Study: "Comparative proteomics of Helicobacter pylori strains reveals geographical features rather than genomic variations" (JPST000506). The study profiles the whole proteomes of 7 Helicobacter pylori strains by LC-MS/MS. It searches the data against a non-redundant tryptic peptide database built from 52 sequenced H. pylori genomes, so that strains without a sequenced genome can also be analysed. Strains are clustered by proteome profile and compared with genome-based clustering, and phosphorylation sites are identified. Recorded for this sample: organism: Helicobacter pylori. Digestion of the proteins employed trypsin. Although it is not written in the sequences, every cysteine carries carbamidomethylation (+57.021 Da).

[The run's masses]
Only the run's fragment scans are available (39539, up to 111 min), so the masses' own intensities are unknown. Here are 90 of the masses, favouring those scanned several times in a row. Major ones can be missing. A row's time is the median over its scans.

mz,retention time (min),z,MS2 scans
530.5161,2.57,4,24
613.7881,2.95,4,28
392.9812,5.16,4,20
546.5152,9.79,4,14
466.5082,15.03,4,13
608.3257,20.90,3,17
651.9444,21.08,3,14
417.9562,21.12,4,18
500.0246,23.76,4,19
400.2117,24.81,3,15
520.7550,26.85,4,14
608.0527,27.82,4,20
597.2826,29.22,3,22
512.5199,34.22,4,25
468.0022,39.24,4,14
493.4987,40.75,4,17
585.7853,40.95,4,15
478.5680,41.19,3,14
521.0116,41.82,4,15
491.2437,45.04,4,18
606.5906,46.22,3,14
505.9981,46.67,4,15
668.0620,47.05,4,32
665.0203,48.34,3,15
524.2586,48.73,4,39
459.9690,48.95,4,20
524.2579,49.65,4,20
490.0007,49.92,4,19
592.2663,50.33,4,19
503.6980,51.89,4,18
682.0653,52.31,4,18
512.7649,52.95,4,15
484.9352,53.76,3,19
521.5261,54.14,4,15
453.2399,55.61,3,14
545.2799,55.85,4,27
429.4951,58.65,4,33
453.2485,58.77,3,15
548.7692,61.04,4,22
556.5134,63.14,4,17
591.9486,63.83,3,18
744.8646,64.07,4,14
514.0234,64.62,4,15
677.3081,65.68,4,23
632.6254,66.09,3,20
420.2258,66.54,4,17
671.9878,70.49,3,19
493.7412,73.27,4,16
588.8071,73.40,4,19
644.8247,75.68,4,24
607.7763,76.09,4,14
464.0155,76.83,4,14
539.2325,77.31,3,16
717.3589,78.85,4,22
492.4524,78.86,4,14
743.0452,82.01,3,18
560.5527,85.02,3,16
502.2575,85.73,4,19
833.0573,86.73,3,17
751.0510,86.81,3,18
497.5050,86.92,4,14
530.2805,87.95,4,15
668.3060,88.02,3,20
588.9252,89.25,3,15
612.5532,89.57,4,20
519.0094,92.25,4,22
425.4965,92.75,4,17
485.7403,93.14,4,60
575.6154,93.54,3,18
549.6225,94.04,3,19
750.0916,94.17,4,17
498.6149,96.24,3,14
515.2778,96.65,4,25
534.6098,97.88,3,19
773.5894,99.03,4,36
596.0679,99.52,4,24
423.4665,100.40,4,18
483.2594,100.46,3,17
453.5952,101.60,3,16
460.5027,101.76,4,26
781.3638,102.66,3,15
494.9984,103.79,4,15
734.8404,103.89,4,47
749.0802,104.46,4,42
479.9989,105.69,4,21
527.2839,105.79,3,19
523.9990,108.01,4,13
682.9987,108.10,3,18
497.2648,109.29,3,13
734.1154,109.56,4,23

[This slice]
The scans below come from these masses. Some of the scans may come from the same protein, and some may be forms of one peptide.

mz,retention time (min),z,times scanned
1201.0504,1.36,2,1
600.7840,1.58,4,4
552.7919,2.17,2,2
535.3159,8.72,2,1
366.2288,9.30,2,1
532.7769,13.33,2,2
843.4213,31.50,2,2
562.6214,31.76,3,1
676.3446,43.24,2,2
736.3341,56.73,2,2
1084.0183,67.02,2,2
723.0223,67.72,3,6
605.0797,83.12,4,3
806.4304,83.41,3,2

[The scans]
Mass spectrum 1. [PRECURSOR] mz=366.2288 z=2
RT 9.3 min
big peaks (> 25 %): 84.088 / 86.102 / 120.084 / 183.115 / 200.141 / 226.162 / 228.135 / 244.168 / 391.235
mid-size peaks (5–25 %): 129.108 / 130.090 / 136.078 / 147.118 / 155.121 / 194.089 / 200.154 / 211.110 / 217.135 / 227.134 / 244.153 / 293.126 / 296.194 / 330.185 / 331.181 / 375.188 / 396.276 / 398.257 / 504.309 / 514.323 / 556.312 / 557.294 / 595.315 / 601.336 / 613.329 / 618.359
Candidate sequences: unassigned

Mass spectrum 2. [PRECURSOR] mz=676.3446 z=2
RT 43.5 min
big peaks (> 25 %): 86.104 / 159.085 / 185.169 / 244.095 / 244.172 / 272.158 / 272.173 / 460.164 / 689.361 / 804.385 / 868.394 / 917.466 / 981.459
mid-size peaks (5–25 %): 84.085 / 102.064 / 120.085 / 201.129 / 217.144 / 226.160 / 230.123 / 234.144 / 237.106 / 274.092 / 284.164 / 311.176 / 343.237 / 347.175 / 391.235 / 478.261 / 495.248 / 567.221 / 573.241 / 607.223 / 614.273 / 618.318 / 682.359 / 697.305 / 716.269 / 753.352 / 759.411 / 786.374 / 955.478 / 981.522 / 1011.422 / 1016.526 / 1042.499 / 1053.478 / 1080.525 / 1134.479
Candidate sequences: {"SAIVIDAGM[+15.9949]SFPK": "99%"}
Source protein: Ribonuclease J (rnj, P56185)
Fragment assignments: 391.24 is y3, 478.26 is y4, 753.35 is y7, 868.39 is y8, 981.46 is y9, 1080.53 is y10, 272.16 is b3, 618.32 is y6-CH4SO, 689.36 is y7-CH4SO, 804.39 is y8-CH4SO, 917.47 is y9-CH4SO, 1016.53 is y10-CH4SO

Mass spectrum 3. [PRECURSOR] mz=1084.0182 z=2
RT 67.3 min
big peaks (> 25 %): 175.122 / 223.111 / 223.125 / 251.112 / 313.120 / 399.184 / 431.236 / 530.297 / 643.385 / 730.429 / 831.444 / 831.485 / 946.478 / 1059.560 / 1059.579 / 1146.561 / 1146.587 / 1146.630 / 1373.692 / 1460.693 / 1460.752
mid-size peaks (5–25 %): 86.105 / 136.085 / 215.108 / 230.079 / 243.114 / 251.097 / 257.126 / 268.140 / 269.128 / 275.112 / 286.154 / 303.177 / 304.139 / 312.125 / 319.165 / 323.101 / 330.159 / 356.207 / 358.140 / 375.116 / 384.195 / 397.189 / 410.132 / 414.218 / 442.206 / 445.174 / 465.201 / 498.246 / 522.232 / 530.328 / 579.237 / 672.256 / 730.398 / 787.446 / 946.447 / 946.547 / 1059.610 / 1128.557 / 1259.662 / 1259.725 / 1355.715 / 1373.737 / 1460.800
Candidate sequences: {"SYVDNQSNLSIDTSIVQQR": "99%"}
Source protein: Ribonuclease J (rnj, P56185)
Fragment assignments: 175.12 is y1, 303.18 is y2, 431.24 is y3, 530.30 is y4, 643.39 is y5, 730.43 is y6, 831.49 is y7, 946.48 is y8, 1059.58 is y9, 1146.63 is y10, 1259.73 is y11, 1373.74 is y12, 1460.75 is y13, 251.10 is b2, 465.20 is b4, 579.24 is b5, 286.15 is y2-NH3, 414.22 is y3-NH3, 1128.56 is y10-H2O, 1355.72 is y12-H2O, 223.11 is a2, 230.08 is int DN, 257.13 is int QQ, 358.14 is int DNQ, 445.17 is int DNQS

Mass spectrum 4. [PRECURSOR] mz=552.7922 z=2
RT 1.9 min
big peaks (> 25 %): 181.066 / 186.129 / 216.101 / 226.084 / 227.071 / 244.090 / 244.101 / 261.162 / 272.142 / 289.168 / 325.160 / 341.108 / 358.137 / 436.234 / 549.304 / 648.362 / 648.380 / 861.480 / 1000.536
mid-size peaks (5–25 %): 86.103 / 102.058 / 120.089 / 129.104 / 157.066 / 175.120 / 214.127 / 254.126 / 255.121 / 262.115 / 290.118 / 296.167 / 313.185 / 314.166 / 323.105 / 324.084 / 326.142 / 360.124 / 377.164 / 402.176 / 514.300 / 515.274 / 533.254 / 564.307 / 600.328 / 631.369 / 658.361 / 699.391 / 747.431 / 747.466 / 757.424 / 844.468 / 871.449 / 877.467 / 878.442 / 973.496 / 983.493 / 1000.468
Candidate sequences: {"NENVVLFNR": "99%"}
Source protein: Uncharacterized protein (F7218_01725, A0A7K1NYV7)
Fragment assignments: 175.12 is y1, 289.17 is y2, 436.23 is y3, 549.30 is y4, 648.38 is y5, 747.47 is y6, 861.48 is y7, 244.09 is b2, 358.14 is b3, 272.14 is y2-NH3, 631.37 is y5-NH3, 844.47 is y7-NH3, 973.50 is y8-NH3, 226.08 is b2-H2O, 227.07 is b2-NH3, 341.11 is b3-NH3, 216.10 is a2, 261.16 is int LF, 262.12 is int FN, 313.19 is int NVV, 102.06 is Imm-E

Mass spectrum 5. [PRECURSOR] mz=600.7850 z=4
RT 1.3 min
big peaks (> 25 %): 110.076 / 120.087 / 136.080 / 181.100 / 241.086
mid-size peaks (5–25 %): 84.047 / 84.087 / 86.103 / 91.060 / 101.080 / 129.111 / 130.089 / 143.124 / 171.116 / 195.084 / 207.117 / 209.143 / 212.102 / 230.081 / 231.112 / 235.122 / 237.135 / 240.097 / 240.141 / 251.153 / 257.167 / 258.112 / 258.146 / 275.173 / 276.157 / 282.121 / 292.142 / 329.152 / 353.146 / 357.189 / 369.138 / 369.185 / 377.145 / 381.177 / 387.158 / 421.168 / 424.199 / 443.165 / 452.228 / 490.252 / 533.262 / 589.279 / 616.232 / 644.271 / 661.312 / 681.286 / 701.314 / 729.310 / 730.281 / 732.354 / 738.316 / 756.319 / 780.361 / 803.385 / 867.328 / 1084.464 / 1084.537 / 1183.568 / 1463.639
Candidate sequences: {"VAYQEFDNIHVSGHAAQEEQK": "90%"}
Source protein: Ribonuclease J (rnj, P56185)
Fragment assignments: 275.17 is y2, 533.26 is y4, 661.31 is y5, 732.35 is y6, 803.39 is y7, 1084.54 is y10, 1183.57 is y11, 171.12 is b2, 130.09 is y1-NH3, 258.15 is y2-NH3, 644.27 is y5-NH3, 490.25 is y9-H2O^2+, 143.12 is a2, 84.05 is Imm-E-H2O

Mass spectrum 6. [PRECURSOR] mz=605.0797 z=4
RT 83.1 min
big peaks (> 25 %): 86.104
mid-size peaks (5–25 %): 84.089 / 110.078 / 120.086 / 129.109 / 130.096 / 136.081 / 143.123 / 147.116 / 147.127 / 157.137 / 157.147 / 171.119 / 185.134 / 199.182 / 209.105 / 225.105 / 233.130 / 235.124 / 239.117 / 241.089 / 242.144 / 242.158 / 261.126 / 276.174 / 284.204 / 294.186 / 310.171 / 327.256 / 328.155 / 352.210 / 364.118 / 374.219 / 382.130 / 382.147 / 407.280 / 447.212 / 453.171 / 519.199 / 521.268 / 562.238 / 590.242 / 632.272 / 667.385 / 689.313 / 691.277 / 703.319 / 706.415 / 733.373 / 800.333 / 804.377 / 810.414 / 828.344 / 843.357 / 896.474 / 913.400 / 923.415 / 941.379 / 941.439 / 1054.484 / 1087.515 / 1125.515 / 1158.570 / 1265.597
Candidate sequences: {"IAGIIITHAHEDHIGATPYLFK": "90%"}
Source protein: Ribonuclease J (rnj, P56185)
Fragment assignments: 147.12 is y1, 294.19 is y2, 407.28 is y3, 667.39 is y5, 896.47 is y8, 185.13 is b2, 242.14 is b3, 276.17 is y2-H2O, 157.14 is a2

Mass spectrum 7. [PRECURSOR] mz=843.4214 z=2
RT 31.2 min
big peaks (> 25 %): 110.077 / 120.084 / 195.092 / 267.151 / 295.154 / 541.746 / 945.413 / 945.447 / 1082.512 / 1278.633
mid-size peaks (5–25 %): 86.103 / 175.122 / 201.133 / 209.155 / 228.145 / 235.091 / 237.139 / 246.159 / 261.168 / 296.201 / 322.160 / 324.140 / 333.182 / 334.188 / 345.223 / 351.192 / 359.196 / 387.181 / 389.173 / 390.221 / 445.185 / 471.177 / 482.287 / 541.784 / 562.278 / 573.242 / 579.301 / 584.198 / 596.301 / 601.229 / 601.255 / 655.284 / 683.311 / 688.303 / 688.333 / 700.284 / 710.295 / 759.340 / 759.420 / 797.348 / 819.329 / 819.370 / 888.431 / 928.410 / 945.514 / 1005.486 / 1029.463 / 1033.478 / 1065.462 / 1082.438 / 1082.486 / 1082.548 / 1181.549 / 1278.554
Candidate sequences: {"FFLPVHGEYNHVAR": "99%"}
Source protein: Ribonuclease J (rnj, P56185)
Fragment assignments: 175.12 is y1, 246.16 is y2, 345.22 is y3, 482.29 is y4, 759.42 is y6, 888.43 is y7, 945.45 is y8, 1082.51 is y9, 541.75 is y9^2+, 1181.55 is y10, 1278.63 is y11, 295.15 is b2, 228.15 is y2-H2O, 579.30 is y5-NH3, 928.41 is y8-NH3, 1065.46 is y9-NH3, 390.22 is b3-H2O, 120.08 is a1, 267.15 is a2, 237.14 is int VH, 334.19 is int PVH, 683.31 is int PVHGEY

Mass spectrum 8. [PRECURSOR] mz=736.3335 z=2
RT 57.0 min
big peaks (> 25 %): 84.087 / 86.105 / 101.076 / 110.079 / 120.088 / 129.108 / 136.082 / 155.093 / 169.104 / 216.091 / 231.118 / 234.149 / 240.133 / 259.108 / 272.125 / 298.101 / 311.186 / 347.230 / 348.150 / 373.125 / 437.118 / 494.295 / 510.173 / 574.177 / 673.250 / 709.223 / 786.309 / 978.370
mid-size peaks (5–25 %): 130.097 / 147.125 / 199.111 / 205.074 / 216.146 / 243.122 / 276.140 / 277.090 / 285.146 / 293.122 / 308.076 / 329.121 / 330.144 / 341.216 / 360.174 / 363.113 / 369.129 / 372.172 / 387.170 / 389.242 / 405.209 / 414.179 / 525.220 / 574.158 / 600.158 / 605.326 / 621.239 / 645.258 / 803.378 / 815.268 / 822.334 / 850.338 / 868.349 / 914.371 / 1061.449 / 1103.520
Candidate sequences: {"HCM[+15.9949]EYLQFLSK": "99%"}
Source protein: Uncharacterized protein (F7218_01725, A0A7K1NYV7)
Fragment assignments: 234.15 is y2, 347.23 is y3, 494.30 is y4, 298.10 is b2, 574.18 is b4, 369.13 is b5^2+, 850.34 is b6, 978.37 is b7, 605.33 is y5-NH3, 673.25 is b5-CH4SO, 1061.45 is b8-CH4SO, 822.33 is a6

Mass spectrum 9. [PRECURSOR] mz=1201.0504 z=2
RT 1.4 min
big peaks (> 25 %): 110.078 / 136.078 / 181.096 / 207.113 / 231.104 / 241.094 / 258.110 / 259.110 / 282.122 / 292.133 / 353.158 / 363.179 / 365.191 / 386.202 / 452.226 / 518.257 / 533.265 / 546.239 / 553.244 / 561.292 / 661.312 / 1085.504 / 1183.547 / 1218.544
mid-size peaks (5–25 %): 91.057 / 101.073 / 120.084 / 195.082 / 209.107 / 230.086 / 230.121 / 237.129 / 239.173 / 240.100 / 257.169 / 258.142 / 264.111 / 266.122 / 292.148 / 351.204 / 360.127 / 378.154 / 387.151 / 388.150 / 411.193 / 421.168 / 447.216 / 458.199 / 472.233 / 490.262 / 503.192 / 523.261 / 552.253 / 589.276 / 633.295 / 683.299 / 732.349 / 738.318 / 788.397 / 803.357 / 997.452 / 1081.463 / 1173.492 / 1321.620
Compared with scan 5, this peptide measures about 0.98 Da heavier. Recurring here: scan 5's y4, y5, y6 and y11.
Candidate sequences: {"VAYQEFDN[+0.9840]IHVSGHAAQEEQK": "55%", "VAYQ[+0.9840]EFDNIHVSGHAAQEEQK": "20%", "VAYQEFDNIHVSGHAAQEEQK via the M+1 peak": "5%"}
Source protein: Ribonuclease J (rnj, P56185)
Fragment assignments for the first candidate: 533.27 is y4, 661.31 is y5, 732.35 is y6, 803.36 is y7, 997.45 is y9, 1183.55 is y11, 738.32 is b6, 1081.46 is b9, 1218.54 is b10, 258.14 is y2-NH3, 386.20 is y3-H2O, 266.12 is int GHA, 421.17 is int YQE, 136.08 is Imm-Y

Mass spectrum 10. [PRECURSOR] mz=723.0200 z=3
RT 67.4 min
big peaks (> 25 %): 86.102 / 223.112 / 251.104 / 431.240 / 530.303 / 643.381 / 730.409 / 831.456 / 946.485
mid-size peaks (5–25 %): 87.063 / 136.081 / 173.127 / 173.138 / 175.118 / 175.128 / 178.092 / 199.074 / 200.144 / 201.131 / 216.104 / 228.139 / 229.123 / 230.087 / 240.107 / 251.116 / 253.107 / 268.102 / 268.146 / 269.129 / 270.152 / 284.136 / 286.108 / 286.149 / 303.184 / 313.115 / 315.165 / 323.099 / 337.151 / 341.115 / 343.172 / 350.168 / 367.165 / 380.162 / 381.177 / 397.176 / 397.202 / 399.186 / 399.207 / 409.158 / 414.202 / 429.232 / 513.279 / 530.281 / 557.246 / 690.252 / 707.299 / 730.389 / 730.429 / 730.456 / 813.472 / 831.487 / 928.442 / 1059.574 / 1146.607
The same neutral mass as scan 3, at another charge and at about the same time. The peaks in common include that scan's y2, y3, y4, y5, y6, y8, y9 and y10.
Candidate sequences: {"SYVDNQSNLSIDTSIVQQR": "99%"}
Source protein: Ribonuclease J (rnj, P56185)
Fragment assignments: 175.12 is y1, 303.18 is y2, 431.24 is y3, 530.30 is y4, 643.38 is y5, 730.43 is y6, 831.46 is y7, 946.49 is y8, 1059.57 is y9, 1146.61 is y10, 251.10 is b2, 350.17 is b3, 707.30 is b6, 286.15 is y2-NH3, 414.20 is y3-NH3, 513.28 is y4-NH3, 813.47 is y7-H2O, 690.25 is b6-NH3, 223.11 is a2, 315.17 is int SNL, 429.23 is int LSID

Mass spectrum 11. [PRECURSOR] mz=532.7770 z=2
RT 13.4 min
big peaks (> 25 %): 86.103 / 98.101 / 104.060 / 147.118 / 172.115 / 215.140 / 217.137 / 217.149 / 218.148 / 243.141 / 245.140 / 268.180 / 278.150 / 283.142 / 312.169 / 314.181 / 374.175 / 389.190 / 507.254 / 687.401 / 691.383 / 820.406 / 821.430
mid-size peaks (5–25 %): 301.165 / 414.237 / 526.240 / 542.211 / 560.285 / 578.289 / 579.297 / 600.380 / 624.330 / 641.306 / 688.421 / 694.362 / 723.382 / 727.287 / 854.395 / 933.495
Candidate sequences: {"MIEGM[+15.9949]RIAK": "99%"}
Source protein: Uncharacterized protein (A0A3G1LX42)
Fragment assignments: 147.12 is y1, 218.15 is y2, 691.38 is y6, 820.41 is y7, 933.50 is y8, 245.14 is b2, 374.18 is b3, 217.14 is a2

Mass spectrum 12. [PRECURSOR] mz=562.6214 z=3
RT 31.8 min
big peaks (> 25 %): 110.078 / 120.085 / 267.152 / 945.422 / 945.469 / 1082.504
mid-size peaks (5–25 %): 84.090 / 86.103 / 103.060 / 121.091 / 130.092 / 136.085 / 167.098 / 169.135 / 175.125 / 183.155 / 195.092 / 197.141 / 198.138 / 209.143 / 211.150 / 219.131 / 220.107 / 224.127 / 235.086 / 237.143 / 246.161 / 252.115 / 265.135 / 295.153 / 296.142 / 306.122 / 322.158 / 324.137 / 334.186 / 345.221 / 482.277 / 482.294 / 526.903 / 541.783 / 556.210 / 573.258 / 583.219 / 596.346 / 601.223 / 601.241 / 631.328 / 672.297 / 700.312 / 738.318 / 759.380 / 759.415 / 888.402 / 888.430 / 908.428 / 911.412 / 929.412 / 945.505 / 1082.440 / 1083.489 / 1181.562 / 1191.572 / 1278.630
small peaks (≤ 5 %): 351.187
Same neutral mass as scan 7, in a different charge state. The peaks in common include that scan's y1, y2, y3, y4, y7, y9, y10 and y11.
Candidate sequences: {"FFLPVHGEYNHVAR": "99%"}
Source protein: Ribonuclease J (rnj, P56185)
Fragment assignments: 175.13 is y1, 246.16 is y2, 345.22 is y3, 482.28 is y4, 596.35 is y5, 759.38 is y6, 888.43 is y7, 945.47 is y8, 1082.50 is y9, 1181.56 is y10, 1278.63 is y11, 295.15 is b2, 631.33 is y11-NH3^2+, 120.09 is a1, 267.15 is a2, 334.19 is int PVH, 121.09 is a1 M+1, 1083.49 is y9 M+1

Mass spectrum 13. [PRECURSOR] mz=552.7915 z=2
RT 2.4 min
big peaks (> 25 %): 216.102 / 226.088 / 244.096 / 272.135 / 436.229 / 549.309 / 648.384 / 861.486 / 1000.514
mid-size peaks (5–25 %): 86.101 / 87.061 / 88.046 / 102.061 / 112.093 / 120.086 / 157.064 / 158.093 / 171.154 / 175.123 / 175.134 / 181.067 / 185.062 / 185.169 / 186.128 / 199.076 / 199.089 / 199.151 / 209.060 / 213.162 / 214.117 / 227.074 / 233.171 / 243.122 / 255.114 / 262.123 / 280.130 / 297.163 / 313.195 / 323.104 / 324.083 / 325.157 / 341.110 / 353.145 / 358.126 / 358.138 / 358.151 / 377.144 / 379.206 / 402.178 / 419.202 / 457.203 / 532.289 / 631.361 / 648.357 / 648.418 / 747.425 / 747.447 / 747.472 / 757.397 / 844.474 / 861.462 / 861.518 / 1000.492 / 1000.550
Same precursor as scan 4. Recurring here: scan 4's b2, b3, y1, y3, y4, y5 and y7.
Candidate sequences: {"NENVVLFNR": "99%"}
Source protein: Uncharacterized protein (F7218_01725, A0A7K1NYV7)
Fragment assignments: 175.12 is y1, 436.23 is y3, 549.31 is y4, 648.38 is y5, 747.45 is y6, 861.49 is y7, 244.10 is b2, 358.14 is b3, 457.20 is b4, 158.09 is y1-NH3, 272.14 is y2-NH3, 419.20 is y3-NH3, 532.29 is y4-NH3, 631.36 is y5-NH3, 844.47 is y7-NH3, 226.09 is b2-H2O, 227.07 is b2-NH3, 341.11 is b3-NH3, 216.10 is a2, 213.16 is int VL, 214.12 is int NV

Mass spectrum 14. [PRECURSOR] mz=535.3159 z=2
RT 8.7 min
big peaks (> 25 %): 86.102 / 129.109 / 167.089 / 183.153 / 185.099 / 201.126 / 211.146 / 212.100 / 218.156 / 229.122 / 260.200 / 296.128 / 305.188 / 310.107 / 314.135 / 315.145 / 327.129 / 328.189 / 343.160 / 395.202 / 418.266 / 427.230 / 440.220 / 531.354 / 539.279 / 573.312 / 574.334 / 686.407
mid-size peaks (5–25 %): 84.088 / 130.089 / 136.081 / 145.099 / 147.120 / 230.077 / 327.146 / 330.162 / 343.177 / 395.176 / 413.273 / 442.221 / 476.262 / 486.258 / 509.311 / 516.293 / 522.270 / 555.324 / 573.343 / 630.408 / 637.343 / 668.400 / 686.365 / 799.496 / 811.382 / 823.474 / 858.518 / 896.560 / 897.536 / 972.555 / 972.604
Candidate sequences: {"PNDLVIISAK": "99%"}
Source protein: Ribonuclease J (rnj, P56185)
Fragment assignments: 218.16 is y2, 305.19 is y3, 418.27 is y4, 531.35 is y5, 630.41 is y6, 858.52 is y8, 972.56 is y9, 212.10 is b2, 327.13 is b3, 440.22 is b4, 539.28 is b5, 130.09 is y1-NH3, 201.13 is y2-NH3, 310.11 is b3-NH3, 522.27 is b5-NH3, 328.19 is int DLV, 343.16 is int NDL, 413.27 is int VIIS, 442.22 is int NDLV

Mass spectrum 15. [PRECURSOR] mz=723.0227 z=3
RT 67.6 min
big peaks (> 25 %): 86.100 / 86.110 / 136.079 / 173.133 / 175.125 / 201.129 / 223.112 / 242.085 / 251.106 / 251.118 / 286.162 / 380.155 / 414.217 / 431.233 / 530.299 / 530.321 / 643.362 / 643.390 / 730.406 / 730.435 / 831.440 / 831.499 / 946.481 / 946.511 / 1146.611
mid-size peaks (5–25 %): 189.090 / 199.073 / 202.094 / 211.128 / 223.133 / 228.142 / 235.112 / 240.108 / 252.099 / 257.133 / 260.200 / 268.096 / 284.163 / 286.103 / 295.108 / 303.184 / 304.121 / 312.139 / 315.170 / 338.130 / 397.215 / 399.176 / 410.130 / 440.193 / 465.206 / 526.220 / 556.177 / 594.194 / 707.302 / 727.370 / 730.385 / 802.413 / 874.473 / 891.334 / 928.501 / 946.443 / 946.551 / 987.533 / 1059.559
Same precursor as scan 10 and at about the same time. Recurring here: that scan's y2, y3, y4, y5, y7, y8, y9 and y10.
Candidate sequences: {"SYVDNQSNLSIDTSIVQQR": "99%"}
Source protein: Ribonuclease J (rnj, P56185)
Fragment assignments: 175.13 is y1, 303.18 is y2, 431.23 is y3, 530.30 is y4, 643.39 is y5, 730.41 is y6, 831.44 is y7, 946.48 is y8, 1059.56 is y9, 1146.61 is y10, 251.11 is b2, 465.21 is b4, 707.30 is b6, 286.16 is y2-NH3, 414.22 is y3-NH3, 257.13 is y4-NH3^2+, 928.50 is y8-H2O, 891.33 is b8-NH3, 223.11 is a2, 189.09 is int TS, 315.17 is int SNL

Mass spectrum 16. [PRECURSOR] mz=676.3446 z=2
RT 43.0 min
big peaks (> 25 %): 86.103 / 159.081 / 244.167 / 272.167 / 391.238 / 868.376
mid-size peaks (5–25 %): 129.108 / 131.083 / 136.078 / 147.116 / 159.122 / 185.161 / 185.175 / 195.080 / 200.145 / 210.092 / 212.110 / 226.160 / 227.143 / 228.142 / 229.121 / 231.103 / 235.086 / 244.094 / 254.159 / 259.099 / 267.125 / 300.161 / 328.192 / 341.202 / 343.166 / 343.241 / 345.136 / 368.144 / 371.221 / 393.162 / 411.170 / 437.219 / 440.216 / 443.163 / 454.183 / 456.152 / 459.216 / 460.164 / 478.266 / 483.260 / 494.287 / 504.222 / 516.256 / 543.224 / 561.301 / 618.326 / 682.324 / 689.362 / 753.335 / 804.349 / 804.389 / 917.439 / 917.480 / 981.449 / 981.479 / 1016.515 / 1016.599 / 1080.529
The same precursor as scan 2. Shared peaks include scan 2's y3, y4, y7, y8, y9 and y10.
Candidate sequences: {"SAIVIDAGM[+15.9949]SFPK": "99%"}
Source protein: Ribonuclease J (rnj, P56185)
Fragment assignments: 147.12 is y1, 244.17 is y2, 391.24 is y3, 478.27 is y4, 682.32 is y6, 753.34 is y7, 868.38 is y8, 981.48 is y9, 1080.53 is y10, 159.08 is b2, 272.17 is b3, 371.22 is b4, 226.16 is y2-H2O, 227.14 is y2-NH3, 561.30 is y5-CH4SO, 618.33 is y6-CH4SO, 689.36 is y7-CH4SO, 804.39 is y8-CH4SO, 917.48 is y9-CH4SO, 254.16 is b3-H2O, 131.08 is a2, 343.24 is a4, 244.09 is int DAG, 300.16 is int IDA, 328.19 is int VID

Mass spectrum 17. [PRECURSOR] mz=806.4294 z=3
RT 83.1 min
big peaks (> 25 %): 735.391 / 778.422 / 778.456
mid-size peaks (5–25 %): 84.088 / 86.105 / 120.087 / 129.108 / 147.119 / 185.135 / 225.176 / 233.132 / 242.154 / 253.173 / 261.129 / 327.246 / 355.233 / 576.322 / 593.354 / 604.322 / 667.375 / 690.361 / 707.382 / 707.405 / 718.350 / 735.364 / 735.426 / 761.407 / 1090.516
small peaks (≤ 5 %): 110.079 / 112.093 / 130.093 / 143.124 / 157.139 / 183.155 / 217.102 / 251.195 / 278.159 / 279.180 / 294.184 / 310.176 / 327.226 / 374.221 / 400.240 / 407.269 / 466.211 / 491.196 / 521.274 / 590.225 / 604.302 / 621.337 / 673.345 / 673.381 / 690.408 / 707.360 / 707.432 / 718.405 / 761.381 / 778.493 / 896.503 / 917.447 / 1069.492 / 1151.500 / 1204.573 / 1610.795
The same neutral mass as scan 6, at another charge and at about the same time. Recurring here: that scan's b2, y1, y2 and y5.
Candidate sequences: {"IAGIIITHAHEDHIGATPYLFK": "90%"}
Source protein: Ribonuclease J (rnj, P56185)
Fragment assignments: 147.12 is y1, 294.18 is y2, 407.27 is y3, 667.38 is y5, 896.50 is y8, 185.14 is b2, 242.15 is b3, 355.23 is b4, 761.41 is b14^2+, 157.14 is a2, 327.25 is a4

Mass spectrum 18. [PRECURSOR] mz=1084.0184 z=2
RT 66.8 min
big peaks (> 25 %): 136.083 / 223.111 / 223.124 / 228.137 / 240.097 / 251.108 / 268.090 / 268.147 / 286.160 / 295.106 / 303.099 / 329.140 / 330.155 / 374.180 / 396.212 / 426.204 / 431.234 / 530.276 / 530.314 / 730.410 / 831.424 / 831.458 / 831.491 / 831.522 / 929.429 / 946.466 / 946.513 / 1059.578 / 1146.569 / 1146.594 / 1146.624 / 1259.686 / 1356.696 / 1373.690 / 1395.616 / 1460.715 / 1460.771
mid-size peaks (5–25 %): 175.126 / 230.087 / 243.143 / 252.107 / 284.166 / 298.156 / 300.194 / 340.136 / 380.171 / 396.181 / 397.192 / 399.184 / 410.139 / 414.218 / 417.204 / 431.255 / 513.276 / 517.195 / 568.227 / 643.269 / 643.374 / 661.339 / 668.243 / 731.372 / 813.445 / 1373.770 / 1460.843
Same precursor as scan 3. Recurring here: scan 3's y3, y5, y9, y10 and y13.
Candidate sequences: {"SYVDNQSNLSIDTSIVQQR": "99%"}
Source protein: Ribonuclease J (rnj, P56185)
Fragment assignments: 431.23 is y3, 530.31 is y4, 643.37 is y5, 730.41 is y6, 831.46 is y7, 946.51 is y8, 1059.58 is y9, 530.28 is y9^2+, 1146.62 is y10, 1259.69 is y11, 1373.77 is y12, 1460.77 is y13, 251.11 is b2, 286.16 is y2-NH3, 414.22 is y3-NH3, 513.28 is y4-NH3, 813.45 is y7-H2O, 1356.70 is y12-NH3, 223.11 is a2, 228.14 is int NL, 300.19 is int SIV, 329.14 is int VDN, 417.20 is int SIDT, 252.11 is b2 M+1

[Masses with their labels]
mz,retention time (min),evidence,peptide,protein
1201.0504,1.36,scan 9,VAYQEFDN[+0.9840]IHVSGHAAQEEQK (modification uncertain),rnj
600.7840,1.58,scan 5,VAYQEFDNIHVSGHAAQEEQK,rnj
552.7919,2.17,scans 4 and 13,NENVVLFNR,Uncharacterized protein (A0A7K1NYV7)
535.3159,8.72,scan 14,PNDLVIISAK,rnj
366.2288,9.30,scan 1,no label,-
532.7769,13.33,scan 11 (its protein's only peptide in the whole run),MIEGM[+15.9949]RIAK,Uncharacterized protein (A0A3G1LX42) (rests on one peptide)
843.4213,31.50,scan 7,FFLPVHGEYNHVAR,rnj
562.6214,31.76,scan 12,FFLPVHGEYNHVAR,rnj
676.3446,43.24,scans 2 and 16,SAIVIDAGM[+15.9949]SFPK,rnj
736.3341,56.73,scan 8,HCM[+15.9949]EYLQFLSK,Uncharacterized protein (A0A7K1NYV7)
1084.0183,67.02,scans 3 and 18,SYVDNQSNLSIDTSIVQQR,rnj
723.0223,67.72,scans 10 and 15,SYVDNQSNLSIDTSIVQQR,rnj
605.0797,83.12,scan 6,IAGIIITHAHEDHIGATPYLFK,rnj
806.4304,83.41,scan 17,IAGIIITHAHEDHIGATPYLFK,rnj

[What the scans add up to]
- Scans 2, 3, 5, 6, 7, 9, 10, 12, 14, 15, 16, 17 and 18: 6 peptides of Ribonuclease J (rnj, P56185). These scans cover residues 164-176, 199-220, 457-466, 489-509, 519-532 and 574-592 of its 689 residues.
- Scans 4, 8 and 13: 2 peptides of Uncharacterized protein (F7218_01725, A0A7K1NYV7). These scans cover residues 12-22 and 104-112 of its 166 residues.